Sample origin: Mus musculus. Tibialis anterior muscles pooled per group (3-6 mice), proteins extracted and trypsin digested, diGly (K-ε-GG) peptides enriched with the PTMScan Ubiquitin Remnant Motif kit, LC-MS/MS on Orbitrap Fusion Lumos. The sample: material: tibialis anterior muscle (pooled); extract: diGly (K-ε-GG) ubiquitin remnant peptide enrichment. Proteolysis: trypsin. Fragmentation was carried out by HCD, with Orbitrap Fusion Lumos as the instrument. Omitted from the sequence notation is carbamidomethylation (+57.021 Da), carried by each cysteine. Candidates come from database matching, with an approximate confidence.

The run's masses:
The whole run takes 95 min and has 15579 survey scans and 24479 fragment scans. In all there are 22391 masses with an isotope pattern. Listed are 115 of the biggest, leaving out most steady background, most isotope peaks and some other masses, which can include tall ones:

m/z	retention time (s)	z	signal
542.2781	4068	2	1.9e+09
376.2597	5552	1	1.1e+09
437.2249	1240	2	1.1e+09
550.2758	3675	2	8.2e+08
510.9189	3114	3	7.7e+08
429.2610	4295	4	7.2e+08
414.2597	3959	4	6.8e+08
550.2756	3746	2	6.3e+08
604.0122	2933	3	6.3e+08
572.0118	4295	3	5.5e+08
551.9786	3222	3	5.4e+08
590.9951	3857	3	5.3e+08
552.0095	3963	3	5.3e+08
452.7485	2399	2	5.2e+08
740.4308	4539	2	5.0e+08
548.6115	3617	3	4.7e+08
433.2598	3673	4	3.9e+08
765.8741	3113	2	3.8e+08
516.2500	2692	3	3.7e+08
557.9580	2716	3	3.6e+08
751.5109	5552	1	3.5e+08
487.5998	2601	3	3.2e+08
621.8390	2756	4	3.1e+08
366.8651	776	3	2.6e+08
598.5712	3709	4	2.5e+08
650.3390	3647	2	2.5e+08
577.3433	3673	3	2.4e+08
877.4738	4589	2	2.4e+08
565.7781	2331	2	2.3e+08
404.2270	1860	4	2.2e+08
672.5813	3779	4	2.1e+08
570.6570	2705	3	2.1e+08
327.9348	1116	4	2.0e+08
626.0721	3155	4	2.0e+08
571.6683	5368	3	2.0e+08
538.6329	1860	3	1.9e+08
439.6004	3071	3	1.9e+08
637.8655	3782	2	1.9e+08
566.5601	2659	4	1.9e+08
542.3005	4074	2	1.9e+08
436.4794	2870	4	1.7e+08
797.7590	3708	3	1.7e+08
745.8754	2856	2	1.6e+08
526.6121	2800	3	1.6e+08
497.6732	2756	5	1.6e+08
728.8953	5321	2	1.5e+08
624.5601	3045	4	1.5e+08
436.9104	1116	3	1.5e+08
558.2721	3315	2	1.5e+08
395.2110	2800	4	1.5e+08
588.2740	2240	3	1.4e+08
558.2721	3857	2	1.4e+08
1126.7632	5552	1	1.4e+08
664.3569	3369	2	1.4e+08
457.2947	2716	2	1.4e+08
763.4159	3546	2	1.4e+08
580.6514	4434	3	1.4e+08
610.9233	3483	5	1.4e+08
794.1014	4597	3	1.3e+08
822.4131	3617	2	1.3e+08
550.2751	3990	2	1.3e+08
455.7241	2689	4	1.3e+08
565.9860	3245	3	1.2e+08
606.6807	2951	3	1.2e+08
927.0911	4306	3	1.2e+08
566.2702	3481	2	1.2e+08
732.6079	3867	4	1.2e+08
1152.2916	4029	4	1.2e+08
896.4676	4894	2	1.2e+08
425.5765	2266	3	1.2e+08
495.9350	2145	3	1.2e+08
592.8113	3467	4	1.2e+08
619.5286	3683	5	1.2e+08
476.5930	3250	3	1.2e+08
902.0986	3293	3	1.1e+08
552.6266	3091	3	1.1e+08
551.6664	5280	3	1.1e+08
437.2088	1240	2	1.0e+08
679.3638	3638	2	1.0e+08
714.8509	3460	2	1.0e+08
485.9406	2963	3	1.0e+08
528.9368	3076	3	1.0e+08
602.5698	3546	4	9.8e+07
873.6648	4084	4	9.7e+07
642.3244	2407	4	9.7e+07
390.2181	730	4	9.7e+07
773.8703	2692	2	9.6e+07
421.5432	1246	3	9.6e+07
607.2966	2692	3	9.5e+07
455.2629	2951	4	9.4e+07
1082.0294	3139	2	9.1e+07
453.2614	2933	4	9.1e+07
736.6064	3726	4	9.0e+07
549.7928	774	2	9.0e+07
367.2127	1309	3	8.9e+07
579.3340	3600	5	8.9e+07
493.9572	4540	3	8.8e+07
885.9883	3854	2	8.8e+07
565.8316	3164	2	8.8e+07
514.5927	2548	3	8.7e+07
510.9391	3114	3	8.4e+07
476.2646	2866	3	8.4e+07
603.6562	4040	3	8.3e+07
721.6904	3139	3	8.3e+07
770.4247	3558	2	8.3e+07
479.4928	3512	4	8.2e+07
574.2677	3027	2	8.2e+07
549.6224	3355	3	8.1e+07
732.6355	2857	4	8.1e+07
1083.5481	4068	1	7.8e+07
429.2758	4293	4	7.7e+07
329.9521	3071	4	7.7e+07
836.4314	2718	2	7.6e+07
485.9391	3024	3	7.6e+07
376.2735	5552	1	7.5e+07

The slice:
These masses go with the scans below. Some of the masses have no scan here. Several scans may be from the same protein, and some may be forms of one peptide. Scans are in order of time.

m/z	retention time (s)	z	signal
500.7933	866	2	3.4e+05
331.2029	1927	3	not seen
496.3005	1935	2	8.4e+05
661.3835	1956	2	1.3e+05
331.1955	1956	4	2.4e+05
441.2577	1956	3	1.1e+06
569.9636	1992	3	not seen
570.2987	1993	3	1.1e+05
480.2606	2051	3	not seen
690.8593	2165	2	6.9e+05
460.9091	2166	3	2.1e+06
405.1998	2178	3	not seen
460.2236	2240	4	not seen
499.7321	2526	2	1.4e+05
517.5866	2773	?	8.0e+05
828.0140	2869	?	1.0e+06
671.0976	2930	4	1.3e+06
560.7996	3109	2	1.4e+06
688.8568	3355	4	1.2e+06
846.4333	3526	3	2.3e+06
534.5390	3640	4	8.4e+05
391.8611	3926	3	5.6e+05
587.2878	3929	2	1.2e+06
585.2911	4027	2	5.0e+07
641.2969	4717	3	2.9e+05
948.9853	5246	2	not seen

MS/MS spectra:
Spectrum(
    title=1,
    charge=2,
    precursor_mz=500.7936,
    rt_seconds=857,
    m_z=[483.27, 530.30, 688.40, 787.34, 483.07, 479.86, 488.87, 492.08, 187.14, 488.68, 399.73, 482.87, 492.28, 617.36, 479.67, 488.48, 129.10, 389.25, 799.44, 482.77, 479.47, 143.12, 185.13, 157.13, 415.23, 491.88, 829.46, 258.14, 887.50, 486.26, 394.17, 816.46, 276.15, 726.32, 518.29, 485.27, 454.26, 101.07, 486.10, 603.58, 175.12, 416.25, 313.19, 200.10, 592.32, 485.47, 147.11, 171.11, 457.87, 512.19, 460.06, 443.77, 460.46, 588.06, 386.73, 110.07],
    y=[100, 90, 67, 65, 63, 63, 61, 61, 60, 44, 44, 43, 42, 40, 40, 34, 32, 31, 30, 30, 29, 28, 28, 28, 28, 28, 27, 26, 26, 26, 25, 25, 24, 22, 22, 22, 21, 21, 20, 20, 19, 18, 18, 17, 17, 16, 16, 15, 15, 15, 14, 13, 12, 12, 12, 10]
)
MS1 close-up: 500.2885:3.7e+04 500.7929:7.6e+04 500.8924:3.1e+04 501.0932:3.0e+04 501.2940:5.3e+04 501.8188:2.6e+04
Fragment ions:
101.07: immonium Q
129.10: y1-H2O
147.11: y1
157.13: a2
185.13: b2
313.19: b3
389.25: y2
399.73: y6-H2O^2+
492.28: p-NH3^2+
518.29: y3
617.36: y4
688.40: y5
816.46: y6
Call: IAQAVEK[GG]K (prob. 99%)

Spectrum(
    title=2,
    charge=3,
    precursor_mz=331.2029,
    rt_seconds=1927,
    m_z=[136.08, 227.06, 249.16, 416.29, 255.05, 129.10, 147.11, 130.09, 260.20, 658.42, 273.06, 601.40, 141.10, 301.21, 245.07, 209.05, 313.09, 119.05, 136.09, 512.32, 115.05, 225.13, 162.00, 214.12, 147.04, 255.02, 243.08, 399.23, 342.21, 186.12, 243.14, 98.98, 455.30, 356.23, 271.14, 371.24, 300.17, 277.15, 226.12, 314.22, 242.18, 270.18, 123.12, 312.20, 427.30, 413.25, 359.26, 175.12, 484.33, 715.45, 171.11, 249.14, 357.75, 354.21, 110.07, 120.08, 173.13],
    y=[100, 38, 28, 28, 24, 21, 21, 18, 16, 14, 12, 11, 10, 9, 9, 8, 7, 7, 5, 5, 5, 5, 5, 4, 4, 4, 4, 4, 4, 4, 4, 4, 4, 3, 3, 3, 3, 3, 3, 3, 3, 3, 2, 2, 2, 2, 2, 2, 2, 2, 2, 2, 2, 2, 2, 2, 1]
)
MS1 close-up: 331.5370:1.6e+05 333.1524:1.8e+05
Fragment ions:
129.10: y1-H2O
130.09: y1-NH3
136.08: immonium Y
147.11: y1
171.11: int LG
242.18: y2-H2O
249.16: a2
260.20: y2
270.18: int GVL
277.15: b2
300.17: int GK[GG]
359.26: y3
399.23: int K[GG]GV
413.25: int LGK[GG]
416.29: y4
512.32: int K[GG]GVL
658.42: y5
Call: YLGK[GG]GVLK (prob. 99%)

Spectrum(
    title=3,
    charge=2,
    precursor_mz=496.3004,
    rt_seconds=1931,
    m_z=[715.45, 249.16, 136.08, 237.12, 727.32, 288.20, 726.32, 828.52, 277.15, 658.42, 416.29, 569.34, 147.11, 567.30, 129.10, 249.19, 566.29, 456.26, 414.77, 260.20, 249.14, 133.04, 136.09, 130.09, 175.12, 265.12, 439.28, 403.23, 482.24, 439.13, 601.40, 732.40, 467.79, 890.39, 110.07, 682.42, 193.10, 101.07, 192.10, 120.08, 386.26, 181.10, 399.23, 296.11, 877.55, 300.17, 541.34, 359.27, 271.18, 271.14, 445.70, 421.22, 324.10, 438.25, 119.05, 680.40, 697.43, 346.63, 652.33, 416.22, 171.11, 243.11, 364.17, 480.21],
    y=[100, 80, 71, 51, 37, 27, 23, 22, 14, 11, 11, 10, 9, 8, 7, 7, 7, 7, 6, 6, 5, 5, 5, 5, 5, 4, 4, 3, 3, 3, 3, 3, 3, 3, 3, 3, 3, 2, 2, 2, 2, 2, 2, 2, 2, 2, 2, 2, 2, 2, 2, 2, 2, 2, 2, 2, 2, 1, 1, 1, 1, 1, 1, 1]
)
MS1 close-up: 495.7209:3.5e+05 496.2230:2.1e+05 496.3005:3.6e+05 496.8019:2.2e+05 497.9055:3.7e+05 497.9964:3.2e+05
The same neutral mass as scan 2, in a different charge state and at about the same time. Recurring here: that scan's b2, y1, y2, y3, y4 and y5.
Fragment ions:
129.10: y1-H2O
130.09: y1-NH3
136.08: immonium Y
147.11: y1
171.11: int LG
249.16: a2
260.20: y2
277.15: b2
300.17: int GK[GG]
359.27: y3
399.23: int K[GG]GV
414.77: y7^2+
416.29: y4
456.26: int GK[GG]GV
658.42: y5
715.45: y6
732.40: b6
828.52: y7
Call: YLGK[GG]GVLK (prob. 99%)

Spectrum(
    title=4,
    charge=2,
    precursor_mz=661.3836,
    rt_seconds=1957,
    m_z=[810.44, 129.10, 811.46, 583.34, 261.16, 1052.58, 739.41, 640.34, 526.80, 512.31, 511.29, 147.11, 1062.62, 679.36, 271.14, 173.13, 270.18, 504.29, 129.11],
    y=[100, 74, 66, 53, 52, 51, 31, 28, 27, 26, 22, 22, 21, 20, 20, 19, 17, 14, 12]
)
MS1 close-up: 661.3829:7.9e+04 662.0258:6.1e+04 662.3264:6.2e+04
Fragment ions:
129.10: a2
147.11: y1
261.16: y2
270.18: b3
511.29: y4
512.31: b4
526.80: y8^2+
583.34: y9^2+
640.34: y5
739.41: y6
810.44: y7
811.46: b7
1052.58: y8
Call: GVLK[GG]AVEHINK (prob. 99%)

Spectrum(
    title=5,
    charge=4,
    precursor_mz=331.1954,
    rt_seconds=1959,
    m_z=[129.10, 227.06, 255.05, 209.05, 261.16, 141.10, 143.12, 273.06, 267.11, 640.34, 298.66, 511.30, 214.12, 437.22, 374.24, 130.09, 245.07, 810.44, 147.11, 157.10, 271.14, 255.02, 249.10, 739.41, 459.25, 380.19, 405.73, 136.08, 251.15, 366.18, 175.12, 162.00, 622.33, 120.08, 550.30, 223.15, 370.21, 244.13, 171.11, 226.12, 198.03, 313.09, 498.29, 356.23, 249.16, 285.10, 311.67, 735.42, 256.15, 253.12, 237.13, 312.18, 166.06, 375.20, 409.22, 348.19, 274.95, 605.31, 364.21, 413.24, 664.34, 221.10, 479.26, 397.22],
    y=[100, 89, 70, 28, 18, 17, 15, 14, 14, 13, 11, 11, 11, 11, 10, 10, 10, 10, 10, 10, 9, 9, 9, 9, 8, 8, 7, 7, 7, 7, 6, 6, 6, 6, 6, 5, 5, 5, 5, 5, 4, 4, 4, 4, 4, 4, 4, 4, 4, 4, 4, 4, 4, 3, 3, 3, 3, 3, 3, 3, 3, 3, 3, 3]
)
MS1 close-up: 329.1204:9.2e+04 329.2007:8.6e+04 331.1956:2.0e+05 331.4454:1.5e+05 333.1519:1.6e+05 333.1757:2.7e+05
The same neutral mass as scan 4, in a different charge state and at about the same time. Shared peaks include scan 4's y1, y2, y4, y5, y6 and y7.
Fragment ions:
129.10: a2
130.09: y1-NH3
147.11: y1
157.10: b2
214.12: y5^3+
244.13: y2-NH3
256.15: y4^2+
261.16: y2
311.67: y5-H2O^2+
356.23: y3-H2O
366.18: int VEH
374.24: y3
380.19: int EHI
397.22: y7-NH3^2+
405.73: y7^2+
437.22: int AVEH
511.30: y4
622.33: y5-H2O
640.34: y5
739.41: y6
810.44: y7
Call: GVLK[GG]AVEHINK (prob. 99%)

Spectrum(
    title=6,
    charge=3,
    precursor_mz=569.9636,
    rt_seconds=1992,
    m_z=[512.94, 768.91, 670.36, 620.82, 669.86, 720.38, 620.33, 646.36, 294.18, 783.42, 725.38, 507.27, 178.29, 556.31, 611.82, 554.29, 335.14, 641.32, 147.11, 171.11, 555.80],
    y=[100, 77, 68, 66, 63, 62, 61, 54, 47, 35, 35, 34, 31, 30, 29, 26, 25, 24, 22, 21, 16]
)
Fragment ions:
512.94: y13^3+
555.80: y9^2+
620.33: y10^2+
620.82: y10^2+ isotope
641.32: int PTVEVD
646.36: y5
669.86: y11^2+
670.36: y11^2+ isotope
720.38: y12^2+
768.91: y13^2+
783.42: y6
Call: GNPTVEVDLHTAK[GG]GR (prob. 99%)

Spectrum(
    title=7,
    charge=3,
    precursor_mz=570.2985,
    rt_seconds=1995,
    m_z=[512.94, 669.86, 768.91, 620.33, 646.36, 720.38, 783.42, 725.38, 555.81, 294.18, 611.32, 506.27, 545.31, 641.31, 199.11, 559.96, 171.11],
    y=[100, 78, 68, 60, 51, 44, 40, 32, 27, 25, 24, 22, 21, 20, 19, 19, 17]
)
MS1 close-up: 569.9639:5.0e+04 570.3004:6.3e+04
Fragment ions:
171.11: int PT-CO
199.11: int PT
506.27: y8^2+
512.94: y13^3+
545.31: y4
555.81: y9^2+
611.32: y10-H2O^2+
620.33: y10^2+
641.31: int PTVEVD
646.36: y5
669.86: y11^2+
720.38: y12^2+
768.91: y13^2+
783.42: y6
Call: GNPTVEVDLHTAK[GG]GR via the M+1 peak (prob. 99%)

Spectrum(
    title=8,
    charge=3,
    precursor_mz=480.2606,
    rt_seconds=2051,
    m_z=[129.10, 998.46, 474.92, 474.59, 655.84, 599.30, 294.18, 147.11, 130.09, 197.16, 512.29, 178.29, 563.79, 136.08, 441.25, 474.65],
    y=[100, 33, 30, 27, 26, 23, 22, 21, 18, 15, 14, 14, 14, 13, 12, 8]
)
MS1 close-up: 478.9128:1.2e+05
Fragment ions:
129.10: y1-H2O
130.09: y1-NH3
147.11: y1
294.18: y2
441.25: y3
474.59: p-NH3^3+
474.92: p-NH3^3+ isotope
512.29: y4
563.79: y10^2+
599.30: y11^2+
655.84: y12^2+
998.46: y9
Call: KIAKDEGANAFFK (prob. 99%)

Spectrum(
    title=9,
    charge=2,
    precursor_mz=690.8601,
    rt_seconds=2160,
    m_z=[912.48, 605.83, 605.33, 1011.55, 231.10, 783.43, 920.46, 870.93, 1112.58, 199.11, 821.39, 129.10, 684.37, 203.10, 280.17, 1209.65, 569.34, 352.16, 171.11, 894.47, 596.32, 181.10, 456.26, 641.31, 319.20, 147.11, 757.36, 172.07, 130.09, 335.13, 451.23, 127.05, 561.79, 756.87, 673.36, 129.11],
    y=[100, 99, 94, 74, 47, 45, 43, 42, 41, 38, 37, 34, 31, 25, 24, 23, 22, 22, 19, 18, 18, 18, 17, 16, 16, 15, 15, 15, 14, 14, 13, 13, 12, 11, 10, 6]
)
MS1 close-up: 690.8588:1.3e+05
Compared with scan 6, this peptide measures about 327.16 Da lighter. Shifted by that mass, divided by the ion's charge: that scan's y5 to 319.20 (y3 here), y6 to 456.26 (y4 here), y13^2+ to 605.33 (y11^2+ here).
Fragment ions:
129.10: y1-H2O
130.09: y1-NH3
147.11: y1
171.11: int PT-CO
172.07: b2
181.10: int PT-H2O
199.11: int PT
319.20: y3
352.16: b4-H2O
451.23: b5-H2O
456.26: y4
569.34: y5
596.32: y11-H2O^2+
605.33: y11^2+
605.83: y11^2+ isotope
641.31: int PTVEVD
684.37: y6
783.43: y7
894.47: y8-H2O
912.48: y8
1011.55: y9
1209.65: y11
Call: GNPTVEVDLHTAK (prob. 99%)

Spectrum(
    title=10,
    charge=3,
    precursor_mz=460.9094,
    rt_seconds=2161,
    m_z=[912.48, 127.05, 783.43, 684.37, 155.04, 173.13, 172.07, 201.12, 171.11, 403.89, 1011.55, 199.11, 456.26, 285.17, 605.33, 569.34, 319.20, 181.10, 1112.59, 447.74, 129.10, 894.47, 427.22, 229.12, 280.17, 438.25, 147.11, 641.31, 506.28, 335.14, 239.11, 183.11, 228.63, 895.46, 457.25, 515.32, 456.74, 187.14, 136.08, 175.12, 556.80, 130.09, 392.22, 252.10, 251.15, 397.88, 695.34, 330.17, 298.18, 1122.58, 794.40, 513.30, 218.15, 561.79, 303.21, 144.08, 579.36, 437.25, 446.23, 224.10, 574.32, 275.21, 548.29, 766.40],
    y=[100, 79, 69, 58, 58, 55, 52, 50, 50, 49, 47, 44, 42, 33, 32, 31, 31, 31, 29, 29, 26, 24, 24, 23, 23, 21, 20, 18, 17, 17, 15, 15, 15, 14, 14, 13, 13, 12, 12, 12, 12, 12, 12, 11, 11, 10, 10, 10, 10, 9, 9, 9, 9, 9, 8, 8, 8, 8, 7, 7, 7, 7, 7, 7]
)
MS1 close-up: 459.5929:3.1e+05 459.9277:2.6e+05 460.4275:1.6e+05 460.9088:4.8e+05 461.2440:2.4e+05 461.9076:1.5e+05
Same neutral mass as scan 9, at another charge and at about the same time. The peaks in common include that scan's y3, y4, y5, y6, y7, y8, y9 and y11^2+.
Fragment ions:
129.10: y1-H2O
130.09: y1-NH3
144.08: a2
147.11: y1
155.04: b2-NH3
171.11: int PT-CO
172.07: b2
181.10: int PT-H2O
199.11: int PT
201.12: y2-NH3
218.15: y2
228.63: y4^2+
229.12: int VE
239.11: int HT
251.15: int LH
252.10: b3-NH3
280.17: int PTV-H2O
285.17: y5^2+
298.18: int PTV
319.20: y3
330.17: int TVE
392.22: y7^2+
403.89: y11^3+
427.22: int PTVE
438.25: y4-H2O
447.74: y8-H2O^2+
456.26: y4
456.74: y8^2+
506.28: y9^2+
548.29: y10-NH3^2+
556.80: y10^2+
569.34: y5
605.33: y11^2+
641.31: int PTVEVD
684.37: y6
766.40: y7-NH3
783.43: y7
894.47: y8-H2O
895.46: y8-NH3
912.48: y8
1011.55: y9
1112.59: y10
Call: GNPTVEVDLHTAK (prob. 99%)

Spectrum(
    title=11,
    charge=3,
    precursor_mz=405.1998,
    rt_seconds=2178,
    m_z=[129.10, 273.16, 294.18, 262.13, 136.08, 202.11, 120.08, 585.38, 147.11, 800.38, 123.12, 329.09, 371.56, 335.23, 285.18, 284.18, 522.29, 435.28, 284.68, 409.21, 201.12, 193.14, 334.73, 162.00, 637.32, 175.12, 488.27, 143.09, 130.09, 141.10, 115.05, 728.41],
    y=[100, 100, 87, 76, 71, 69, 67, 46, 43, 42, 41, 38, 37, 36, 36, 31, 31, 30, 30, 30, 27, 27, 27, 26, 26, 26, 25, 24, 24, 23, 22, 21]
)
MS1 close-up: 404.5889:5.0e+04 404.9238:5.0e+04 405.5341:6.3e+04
Fragment ions:
120.08: immonium F
129.10: y1-H2O
130.09: y1-NH3
136.08: immonium Y
147.11: y1
294.18: y2
409.21: y3
522.29: y4
637.32: y5
800.38: y6
Call: NGK[GG]YDLDFK (prob. 99%)

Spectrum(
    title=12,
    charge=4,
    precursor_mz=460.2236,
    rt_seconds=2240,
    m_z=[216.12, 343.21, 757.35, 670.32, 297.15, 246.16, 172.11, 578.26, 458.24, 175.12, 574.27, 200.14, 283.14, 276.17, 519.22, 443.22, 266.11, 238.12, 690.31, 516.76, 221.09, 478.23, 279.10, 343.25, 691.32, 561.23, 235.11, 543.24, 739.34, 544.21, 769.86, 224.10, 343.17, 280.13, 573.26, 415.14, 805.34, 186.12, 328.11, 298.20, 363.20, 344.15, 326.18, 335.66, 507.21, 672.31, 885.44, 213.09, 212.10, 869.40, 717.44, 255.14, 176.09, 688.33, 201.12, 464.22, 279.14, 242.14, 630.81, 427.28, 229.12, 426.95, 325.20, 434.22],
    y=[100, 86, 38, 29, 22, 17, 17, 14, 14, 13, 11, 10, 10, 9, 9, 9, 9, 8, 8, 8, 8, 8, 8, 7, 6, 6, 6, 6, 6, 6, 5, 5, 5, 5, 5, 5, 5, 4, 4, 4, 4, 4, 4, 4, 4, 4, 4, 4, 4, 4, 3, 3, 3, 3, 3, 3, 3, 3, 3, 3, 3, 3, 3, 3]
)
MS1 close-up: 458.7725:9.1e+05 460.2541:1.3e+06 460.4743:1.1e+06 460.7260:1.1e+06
Fragment ions:
172.11: y3^2+
175.12: y1
186.12: int GK
213.09: int PD
246.16: y2
276.17: int FK
279.10: int YD
283.14: b3-NH3
325.20: y3-H2O
326.18: y3-NH3
328.11: int PDD
335.66: y6^2+
343.21: y3
363.20: int FKS
415.14: int SPDD
434.22: y8-H2O^2+
443.22: y8^2+
458.24: y4
464.22: int GKYD
478.23: int DFKS
507.21: int YDLD
516.76: y9^2+
561.23: b5-NH3
573.26: y5
574.27: y10^2+
578.26: b5
630.81: y11^2+
670.32: y6
688.33: y12^2+
739.34: y7-H2O
757.35: y7
769.86: y13^2+
885.44: y8
Call: NGKYDLDFKSPDDPAR (prob. 99%)

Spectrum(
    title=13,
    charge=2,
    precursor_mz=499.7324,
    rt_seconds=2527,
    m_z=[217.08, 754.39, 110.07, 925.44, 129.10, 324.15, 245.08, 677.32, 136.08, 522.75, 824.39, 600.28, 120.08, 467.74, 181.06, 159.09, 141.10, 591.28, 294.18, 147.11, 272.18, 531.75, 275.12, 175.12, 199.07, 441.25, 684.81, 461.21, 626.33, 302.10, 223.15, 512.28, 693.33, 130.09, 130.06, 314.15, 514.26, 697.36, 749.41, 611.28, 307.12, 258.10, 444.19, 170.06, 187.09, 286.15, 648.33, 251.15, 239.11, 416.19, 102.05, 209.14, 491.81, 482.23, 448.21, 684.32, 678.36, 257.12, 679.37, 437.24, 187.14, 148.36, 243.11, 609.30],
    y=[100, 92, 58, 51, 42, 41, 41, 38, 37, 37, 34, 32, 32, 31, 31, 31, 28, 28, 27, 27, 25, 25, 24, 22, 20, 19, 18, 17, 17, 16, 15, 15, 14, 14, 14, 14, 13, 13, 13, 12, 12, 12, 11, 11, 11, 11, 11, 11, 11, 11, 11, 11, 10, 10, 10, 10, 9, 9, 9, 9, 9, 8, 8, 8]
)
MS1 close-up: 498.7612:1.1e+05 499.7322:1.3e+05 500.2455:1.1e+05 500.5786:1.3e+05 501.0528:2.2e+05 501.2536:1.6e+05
Compared with scan 8, the neutral mass is about 440.31 Da lighter. Recurring here: that scan's y1, y2, y3 and y4.
Fragment ions:
102.05: immonium E
120.08: immonium F
129.10: y1-H2O
130.09: y1-NH3
147.11: y1
217.08: a2
243.11: int GAN
245.08: b2
257.12: int ANA
294.18: y2
302.10: b3
314.15: int GANA
441.25: y3
512.28: y4
609.30: y5-NH3
626.33: y5
697.36: y6
754.39: y7
Call: DEGANAFFK (prob. 99%)

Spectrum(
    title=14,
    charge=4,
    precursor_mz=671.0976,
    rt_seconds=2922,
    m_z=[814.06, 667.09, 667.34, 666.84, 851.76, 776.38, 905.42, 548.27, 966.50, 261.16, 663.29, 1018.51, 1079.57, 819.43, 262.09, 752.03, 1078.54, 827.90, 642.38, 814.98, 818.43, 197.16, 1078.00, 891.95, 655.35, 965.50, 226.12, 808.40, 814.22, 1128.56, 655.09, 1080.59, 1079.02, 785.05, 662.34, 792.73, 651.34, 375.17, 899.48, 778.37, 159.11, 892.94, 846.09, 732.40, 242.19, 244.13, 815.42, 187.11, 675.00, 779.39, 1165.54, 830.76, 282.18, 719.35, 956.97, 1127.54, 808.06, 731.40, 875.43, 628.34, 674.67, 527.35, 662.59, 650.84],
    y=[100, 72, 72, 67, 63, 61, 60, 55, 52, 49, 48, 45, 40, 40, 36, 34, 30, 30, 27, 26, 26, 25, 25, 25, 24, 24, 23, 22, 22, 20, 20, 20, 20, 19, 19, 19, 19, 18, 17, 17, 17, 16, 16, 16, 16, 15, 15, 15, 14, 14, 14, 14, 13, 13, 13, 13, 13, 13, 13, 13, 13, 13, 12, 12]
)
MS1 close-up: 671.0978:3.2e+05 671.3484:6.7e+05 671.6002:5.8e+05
Fragment ions:
159.11: int SV-CO
187.11: int SV
242.19: b2
244.13: y2-NH3
261.16: y2
527.35: b5
548.27: y5
642.38: b6
655.09: p-CH4SO^4+
655.35: p-CH4SO^4+ isotope
663.29: y6
666.84: p-NH3^4+
667.09: p-NH3^4+ isotope
667.34: p-NH3^4+ 2nd isotope
752.03: y19^3+
776.38: y7
778.37: y13^2+
785.05: y20^3+
814.06: y21^3+
827.90: y14^2+
851.76: y22^3+
891.95: y15^2+
899.48: b8
905.42: y8
1018.51: y9
1078.00: y18^2+
1127.54: y19^2+
1165.54: y10
Call: KLSVVDQEKVDKFM[Oxidation]IELDGTENK (prob. 99%)

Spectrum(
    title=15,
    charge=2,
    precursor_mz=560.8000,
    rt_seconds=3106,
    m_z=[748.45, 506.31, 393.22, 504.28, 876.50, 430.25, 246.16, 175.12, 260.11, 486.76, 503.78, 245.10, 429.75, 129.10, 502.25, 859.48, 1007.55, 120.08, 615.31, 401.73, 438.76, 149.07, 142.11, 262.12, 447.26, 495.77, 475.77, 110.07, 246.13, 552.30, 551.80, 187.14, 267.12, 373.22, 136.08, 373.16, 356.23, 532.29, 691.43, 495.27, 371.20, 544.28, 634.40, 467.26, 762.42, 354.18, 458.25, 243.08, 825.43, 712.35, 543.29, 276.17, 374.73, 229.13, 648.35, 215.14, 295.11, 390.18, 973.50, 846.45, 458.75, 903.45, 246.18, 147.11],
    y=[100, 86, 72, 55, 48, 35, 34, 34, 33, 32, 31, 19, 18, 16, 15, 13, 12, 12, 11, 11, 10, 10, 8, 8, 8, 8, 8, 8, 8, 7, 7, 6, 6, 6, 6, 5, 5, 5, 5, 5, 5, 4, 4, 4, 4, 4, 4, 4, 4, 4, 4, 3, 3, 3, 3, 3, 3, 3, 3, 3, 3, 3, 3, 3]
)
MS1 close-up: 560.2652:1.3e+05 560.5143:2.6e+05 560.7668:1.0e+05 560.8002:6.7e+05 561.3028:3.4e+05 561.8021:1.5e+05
Fragment ions:
120.08: immonium F
175.12: y1
229.13: y2-NH3
245.10: b2
246.16: y2
260.11: int MQ
356.23: int K[GG]I
371.20: int QK[GG]
373.16: b3
374.73: y5^2+
393.22: y3
430.25: y6-NH3^2+
438.76: y6^2+
495.77: y7-NH3^2+
502.25: int MQK[GG]
504.28: y7^2+
506.31: y4
551.80: p-H2O^2+
552.30: p-NH3^2+
748.45: y5
859.48: y6-NH3
876.50: y6
1007.55: y7
Call: [Acetyl]-AMQK[GG]IFAR (prob. 99%)

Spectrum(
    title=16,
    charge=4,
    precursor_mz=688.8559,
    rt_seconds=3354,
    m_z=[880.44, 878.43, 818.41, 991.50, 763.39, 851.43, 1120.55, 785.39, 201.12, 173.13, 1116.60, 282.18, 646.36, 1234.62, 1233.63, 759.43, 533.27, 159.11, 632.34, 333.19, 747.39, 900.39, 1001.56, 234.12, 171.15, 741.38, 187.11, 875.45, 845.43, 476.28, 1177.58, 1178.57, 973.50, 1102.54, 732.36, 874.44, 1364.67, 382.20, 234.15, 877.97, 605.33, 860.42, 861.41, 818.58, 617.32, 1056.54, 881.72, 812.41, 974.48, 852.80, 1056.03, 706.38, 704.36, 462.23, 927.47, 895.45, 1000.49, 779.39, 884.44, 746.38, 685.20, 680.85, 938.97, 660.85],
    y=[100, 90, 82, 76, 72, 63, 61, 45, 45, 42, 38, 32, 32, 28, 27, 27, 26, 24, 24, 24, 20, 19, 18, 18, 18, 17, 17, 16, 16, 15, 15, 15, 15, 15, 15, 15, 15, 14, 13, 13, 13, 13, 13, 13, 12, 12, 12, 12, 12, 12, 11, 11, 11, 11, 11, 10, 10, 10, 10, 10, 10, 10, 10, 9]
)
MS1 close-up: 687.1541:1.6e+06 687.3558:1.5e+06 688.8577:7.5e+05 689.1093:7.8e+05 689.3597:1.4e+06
Fragment ions:
159.11: int SV-CO
173.13: a2
187.11: int SV
201.12: b2
234.15: y2
282.18: b3-H2O
382.20: y7^2+
476.28: y4
605.33: y5
617.32: y11^2+
704.36: y18^3+
706.38: y6
763.39: y7
785.39: y20^3+
818.41: y21^3+
851.43: y22^3+
860.42: y8-H2O
861.41: y8-NH3
878.43: y8
880.44: y23^3+
927.47: y16^2+
973.50: y9-H2O
974.48: y9-NH3
991.50: y9
1056.03: y18^2+
1102.54: y10-H2O
1120.55: y10
1177.58: y20^2+
1233.63: y11
1364.67: y12
Call: LSVVDQEKVDKFMIELDGTENKSK (prob. 99%)

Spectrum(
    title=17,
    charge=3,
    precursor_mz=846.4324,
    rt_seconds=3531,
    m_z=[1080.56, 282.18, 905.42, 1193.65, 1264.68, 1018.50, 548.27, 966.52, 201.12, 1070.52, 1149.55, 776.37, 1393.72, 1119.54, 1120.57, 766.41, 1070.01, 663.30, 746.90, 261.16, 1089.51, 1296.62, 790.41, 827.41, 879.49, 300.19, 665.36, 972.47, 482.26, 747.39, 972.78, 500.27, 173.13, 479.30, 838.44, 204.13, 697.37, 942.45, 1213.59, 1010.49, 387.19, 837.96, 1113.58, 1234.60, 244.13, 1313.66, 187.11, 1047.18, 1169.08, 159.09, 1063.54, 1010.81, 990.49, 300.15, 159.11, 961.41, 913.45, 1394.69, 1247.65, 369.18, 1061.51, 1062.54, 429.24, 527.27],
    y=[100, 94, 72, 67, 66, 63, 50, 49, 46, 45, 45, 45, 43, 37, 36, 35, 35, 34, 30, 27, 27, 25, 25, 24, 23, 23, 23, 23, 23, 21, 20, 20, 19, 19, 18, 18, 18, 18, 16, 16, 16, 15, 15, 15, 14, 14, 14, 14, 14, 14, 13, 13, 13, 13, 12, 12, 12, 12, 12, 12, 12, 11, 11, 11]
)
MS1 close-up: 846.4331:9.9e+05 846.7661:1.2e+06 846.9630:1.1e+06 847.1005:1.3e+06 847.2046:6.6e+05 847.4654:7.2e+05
Against scan 16, this peptide measures about 215.12 Da lighter. Recurring here: scan 16's b2. Shifted by that mass: that scan's y7 to 548.27 (y5 here), y8 to 663.30 (y6 here), y9 to 776.37 (y7 here), y10 to 905.42 (y8 here), y11 to 1018.50 (y9 here).
Fragment ions:
173.13: a2
201.12: b2
244.13: y2-NH3
261.16: y2
282.18: b3-H2O
300.19: b3
387.19: int LDGT
548.27: y5
663.30: y6
776.37: y7
905.42: y8
1018.50: y9
1061.51: y18-NH3^2+
1070.01: y18^2+
1113.58: b10
1119.54: y19^2+
1149.55: y10
1169.08: y20^2+
1296.62: y11
Call: LSVVDQEKVDKFMIELDGTENK (prob. 99%)
Probable co-eluting peptide: LSVEALNSLTGEFKGK/2 at m/z 846.96, with y2 204.13, b4 429.24, y4 479.30, b5 500.27, y6 665.36, y7 766.41, y8 879.49, y10 1080.56, y11 1193.65, y12 1264.68, y13 1393.72

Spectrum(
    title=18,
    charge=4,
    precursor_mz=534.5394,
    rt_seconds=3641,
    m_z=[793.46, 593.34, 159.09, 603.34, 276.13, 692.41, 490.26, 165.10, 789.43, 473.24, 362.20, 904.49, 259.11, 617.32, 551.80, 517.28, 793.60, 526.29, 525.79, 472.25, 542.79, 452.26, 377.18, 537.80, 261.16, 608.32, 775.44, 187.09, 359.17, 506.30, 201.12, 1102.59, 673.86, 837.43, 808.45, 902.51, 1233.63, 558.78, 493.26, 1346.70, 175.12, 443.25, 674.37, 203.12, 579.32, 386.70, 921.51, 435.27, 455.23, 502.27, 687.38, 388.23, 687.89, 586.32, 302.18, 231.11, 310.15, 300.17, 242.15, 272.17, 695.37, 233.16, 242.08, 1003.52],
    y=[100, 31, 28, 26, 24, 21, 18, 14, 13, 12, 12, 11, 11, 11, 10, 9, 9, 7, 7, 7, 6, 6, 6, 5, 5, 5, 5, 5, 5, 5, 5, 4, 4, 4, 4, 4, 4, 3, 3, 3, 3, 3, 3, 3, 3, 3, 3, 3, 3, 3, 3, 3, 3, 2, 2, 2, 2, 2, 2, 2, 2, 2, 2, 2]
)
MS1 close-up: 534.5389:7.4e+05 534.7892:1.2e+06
Fragment ions:
159.09: immonium W
261.16: y2
302.18: y5^2+
310.15: b3
362.20: y3
386.70: y6-NH3^2+
443.25: y7-NH3^2+
472.25: y4-H2O
473.24: y4-NH3
490.26: y4
493.26: b9-H2O^2+
502.27: b9^2+
517.28: y8^2+
542.79: b10-H2O^2+
551.80: b10^2+
586.32: y5-NH3
603.34: y5
608.32: b11-H2O^2+
617.32: b11^2+
673.86: b12^2+
789.43: y6
902.51: y7
904.49: y15-H2O^2+
1003.52: b9
1102.59: b10
1233.63: b11
1346.70: b12
Call: TAHYKLTSTVMLWLQTNK (prob. 99%)

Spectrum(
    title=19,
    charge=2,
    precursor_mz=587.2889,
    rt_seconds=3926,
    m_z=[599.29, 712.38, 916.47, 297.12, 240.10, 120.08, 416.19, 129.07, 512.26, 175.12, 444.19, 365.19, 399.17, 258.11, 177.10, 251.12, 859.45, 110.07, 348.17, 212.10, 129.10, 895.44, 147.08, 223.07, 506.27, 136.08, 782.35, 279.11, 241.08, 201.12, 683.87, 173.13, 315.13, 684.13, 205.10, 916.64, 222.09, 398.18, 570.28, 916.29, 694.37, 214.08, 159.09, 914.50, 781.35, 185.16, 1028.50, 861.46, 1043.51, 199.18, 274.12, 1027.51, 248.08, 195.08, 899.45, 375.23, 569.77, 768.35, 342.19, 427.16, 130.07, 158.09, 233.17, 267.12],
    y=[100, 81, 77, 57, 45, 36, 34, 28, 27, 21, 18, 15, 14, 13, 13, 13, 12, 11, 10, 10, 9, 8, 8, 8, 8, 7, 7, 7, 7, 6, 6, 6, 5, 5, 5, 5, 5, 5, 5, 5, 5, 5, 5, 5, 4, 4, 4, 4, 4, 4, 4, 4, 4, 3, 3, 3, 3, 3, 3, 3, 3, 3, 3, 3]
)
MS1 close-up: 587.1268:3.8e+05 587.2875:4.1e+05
Fragment ions:
120.08: immonium F
158.09: y1-NH3
159.09: immonium W
173.13: int LS-CO
175.12: y1
177.10: int GF-CO
201.12: int LS
205.10: int GF
240.10: b2-H2O
241.08: b2-NH3
258.11: b2
297.12: b3-H2O
315.13: b3
348.17: y2-NH3
365.19: y2
444.19: b4-H2O
512.26: y3
599.29: y4
694.37: y5-H2O
712.38: y5
859.45: y6
899.45: y7-NH3
916.47: y7
1027.51: y8-NH3
Call: EQGFLSFW[Trp->Kynurenin]R (prob. 90%)

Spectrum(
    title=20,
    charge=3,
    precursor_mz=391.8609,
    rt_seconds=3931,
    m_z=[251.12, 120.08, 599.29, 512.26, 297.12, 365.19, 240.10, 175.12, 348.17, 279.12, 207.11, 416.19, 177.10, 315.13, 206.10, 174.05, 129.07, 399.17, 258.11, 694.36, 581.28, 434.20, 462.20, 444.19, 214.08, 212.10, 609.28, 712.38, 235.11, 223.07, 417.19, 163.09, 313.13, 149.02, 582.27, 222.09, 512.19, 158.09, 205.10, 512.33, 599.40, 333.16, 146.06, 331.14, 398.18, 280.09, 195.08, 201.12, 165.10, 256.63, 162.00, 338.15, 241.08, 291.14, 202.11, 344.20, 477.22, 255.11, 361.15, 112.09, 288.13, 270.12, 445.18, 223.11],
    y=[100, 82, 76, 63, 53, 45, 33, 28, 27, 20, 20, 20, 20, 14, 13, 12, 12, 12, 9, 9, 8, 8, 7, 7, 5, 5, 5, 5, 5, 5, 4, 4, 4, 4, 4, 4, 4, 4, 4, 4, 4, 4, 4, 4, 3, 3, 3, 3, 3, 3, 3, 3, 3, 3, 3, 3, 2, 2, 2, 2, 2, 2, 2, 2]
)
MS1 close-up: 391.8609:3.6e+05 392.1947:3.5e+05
Same neutral mass as scan 19, at another charge and at about the same time. The peaks in common include scan 19's b2, b3, y1, y2, y3, y4 and y5.
Fragment ions:
112.09: immonium R-NH3
120.08: immonium F
158.09: y1-NH3
175.12: y1
177.10: int GF-CO
201.12: int LS
205.10: int GF
207.11: int SF-CO
235.11: int SF
240.10: b2-H2O
241.08: b2-NH3
256.63: y3^2+
258.11: b2
291.14: y4-H2O^2+
297.12: b3-H2O
315.13: b3
333.16: int QGF
338.15: int FW[Trp->Kynurenin]
348.17: y2-NH3
365.19: y2
434.20: a4
444.19: b4-H2O
462.20: b4
512.26: y3
581.28: y4-H2O
582.27: y4-NH3
599.29: y4
694.36: y5-H2O
712.38: y5
Call: EQGFLSFW[Trp->Kynurenin]R (prob. 90%)

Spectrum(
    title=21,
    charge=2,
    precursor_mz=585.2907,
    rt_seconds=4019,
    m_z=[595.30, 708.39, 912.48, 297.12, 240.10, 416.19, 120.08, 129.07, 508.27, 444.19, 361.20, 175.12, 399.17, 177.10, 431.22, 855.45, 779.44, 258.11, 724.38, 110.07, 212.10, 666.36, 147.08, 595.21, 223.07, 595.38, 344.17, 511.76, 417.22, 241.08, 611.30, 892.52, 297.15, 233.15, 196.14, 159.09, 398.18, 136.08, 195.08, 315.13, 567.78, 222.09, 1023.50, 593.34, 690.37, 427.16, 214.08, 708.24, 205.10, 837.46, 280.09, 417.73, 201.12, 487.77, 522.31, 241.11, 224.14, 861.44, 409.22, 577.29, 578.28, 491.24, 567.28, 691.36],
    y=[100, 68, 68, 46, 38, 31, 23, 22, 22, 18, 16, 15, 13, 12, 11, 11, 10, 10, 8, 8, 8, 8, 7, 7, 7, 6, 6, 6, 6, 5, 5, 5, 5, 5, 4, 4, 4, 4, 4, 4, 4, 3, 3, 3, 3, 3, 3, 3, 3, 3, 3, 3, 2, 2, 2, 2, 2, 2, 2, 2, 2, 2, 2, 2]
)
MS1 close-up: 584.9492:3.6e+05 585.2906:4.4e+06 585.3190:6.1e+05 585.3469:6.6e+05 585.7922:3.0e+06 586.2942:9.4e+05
Relative to scan 20, this peptide measures about 3.99 Da lighter. Shared peaks include that scan's b2, b3 and y1. Moved by the same mass: that scan's y2 to 361.20, y3 to 508.27, y4 to 595.30, y5 to 708.39.
Fragment ions:
120.08: immonium F
159.09: immonium W
175.12: y1
177.10: int GF-CO
201.12: int LS
205.10: int GF
240.10: b2-H2O
241.08: b2-NH3
258.11: b2
297.12: b3-H2O
315.13: b3
344.17: y2-NH3
361.20: y2
444.19: b4-H2O
491.24: y3-NH3
508.27: y3
511.76: y8-H2O^2+
577.29: y4-H2O
578.28: y4-NH3
595.30: y4
690.37: y5-H2O
691.36: y5-NH3
708.39: y5
855.45: y6
912.48: y7
1023.50: y8-NH3
Call: EQGFLSFWR (prob. 99%)

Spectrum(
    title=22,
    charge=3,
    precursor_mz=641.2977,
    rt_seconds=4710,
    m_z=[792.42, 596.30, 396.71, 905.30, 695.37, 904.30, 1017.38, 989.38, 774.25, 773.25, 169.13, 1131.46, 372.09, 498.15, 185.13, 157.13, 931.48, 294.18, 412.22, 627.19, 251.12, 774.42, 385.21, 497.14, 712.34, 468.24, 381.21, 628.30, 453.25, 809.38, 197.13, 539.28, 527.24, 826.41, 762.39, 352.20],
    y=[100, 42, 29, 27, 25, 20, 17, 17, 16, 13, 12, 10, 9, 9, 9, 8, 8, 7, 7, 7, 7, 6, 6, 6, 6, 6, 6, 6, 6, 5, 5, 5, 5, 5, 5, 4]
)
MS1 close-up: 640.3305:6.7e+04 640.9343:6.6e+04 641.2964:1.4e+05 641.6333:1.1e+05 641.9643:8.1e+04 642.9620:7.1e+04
Fragment ions:
157.13: a2
169.13: int PV-CO
185.13: b2
197.13: int PV
294.18: y2
381.21: y3
396.71: y8^2+
412.22: int PVGAS
453.25: y9^2+
468.24: y4
539.28: y5
596.30: y6
695.37: y7
773.25: b6
774.42: y8-H2O
792.42: y8
904.30: b7
989.38: a8
1017.38: b8
Call: LAMQEFMILPVGASSFK with an iron(III) ion in place of three protons (+52.911 Da); the site is not settled (prob. 90%)

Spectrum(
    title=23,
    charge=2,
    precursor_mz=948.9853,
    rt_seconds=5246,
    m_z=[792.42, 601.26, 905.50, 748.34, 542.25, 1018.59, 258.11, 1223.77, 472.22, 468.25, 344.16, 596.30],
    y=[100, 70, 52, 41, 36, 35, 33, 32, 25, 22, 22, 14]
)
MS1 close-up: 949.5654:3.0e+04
Relative to scan 22, the neutral mass is about 24.92 Da lighter. Shared peaks include that scan's y4, y6 and y8. Shifted by that mass: scan 22's b6 to 748.34.
Fragment ions:
258.11: int QE
344.16: b3
468.25: y4
472.22: b4
596.30: y6
601.26: b5
748.34: b6
792.42: y8
905.50: y9
1018.59: y10
Call: [Formyl]-LAMQEFMILPVGASSFK (prob. 90%)

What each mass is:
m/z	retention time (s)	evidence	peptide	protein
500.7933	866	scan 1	IAQAVEK[GG]K	Eno3
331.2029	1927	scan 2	YLGK[GG]GVLK	Eno3 (or a close relative)
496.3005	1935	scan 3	YLGK[GG]GVLK	Eno3 (or a close relative)
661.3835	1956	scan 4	GVLK[GG]AVEHINK	Eno3
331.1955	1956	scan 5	GVLK[GG]AVEHINK	Eno3
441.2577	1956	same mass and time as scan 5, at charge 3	GVLK[GG]AVEHINK	Eno3
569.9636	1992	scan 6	GNPTVEVDLHTAK[GG]GR	Eno3
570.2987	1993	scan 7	GNPTVEVDLHTAK[GG]GR via the M+1 peak	Eno3
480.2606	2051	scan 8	KIAKDEGANAFFK	Slc25a4
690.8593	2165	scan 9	GNPTVEVDLHTAK	Eno3
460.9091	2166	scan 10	GNPTVEVDLHTAK	Eno3
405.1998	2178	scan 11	NGK[GG]YDLDFK	Eno3
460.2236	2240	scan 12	NGKYDLDFKSPDDPAR	Eno3
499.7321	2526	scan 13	DEGANAFFK	Slc25a4
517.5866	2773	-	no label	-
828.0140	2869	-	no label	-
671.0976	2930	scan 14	KLSVVDQEKVDKFM[Oxidation]IELDGTENK	Eno3
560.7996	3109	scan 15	[Acetyl]-AMQK[GG]IFAR	Eno3
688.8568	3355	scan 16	LSVVDQEKVDKFMIELDGTENKSK	Eno3
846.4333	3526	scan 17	LSVVDQEKVDKFMIELDGTENK	Eno3
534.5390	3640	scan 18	TAHYKLTSTVMLWLQTNK	Capzb
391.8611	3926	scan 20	EQGFLSFW[Trp->Kynurenin]R	Slc25a4
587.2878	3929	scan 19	EQGFLSFW[Trp->Kynurenin]R	Slc25a4
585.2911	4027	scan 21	EQGFLSFWR	Slc25a4
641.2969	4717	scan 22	LAMQEFMILPVGASSFK with an iron(III) ion in place of three protons (+52.911 Da); the site is not settled	Eno3
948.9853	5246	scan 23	[Formyl]-LAMQEFMILPVGASSFK	Eno3

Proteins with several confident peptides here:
- Scans 1, 2, 3, 4, 5, 6, 7, 9, 10, 11, 12, 14, 15, 16, 17, 22 and 23: 12 peptides of Beta-enolase (Eno3, P21550). These scans cover residues 2-9, 16-30, 57-71, 81-105, 163-179, 254-269 and 328-335 of its 434 residues. 1 of the peptides could also come from a close relative.
- Scans 8, 13, 19, 20 and 21: 3 peptides of ADP/ATP translocase 1 (Slc25a4, P48962). These scans cover residues 64-72 and 260-272 of its 298 residues.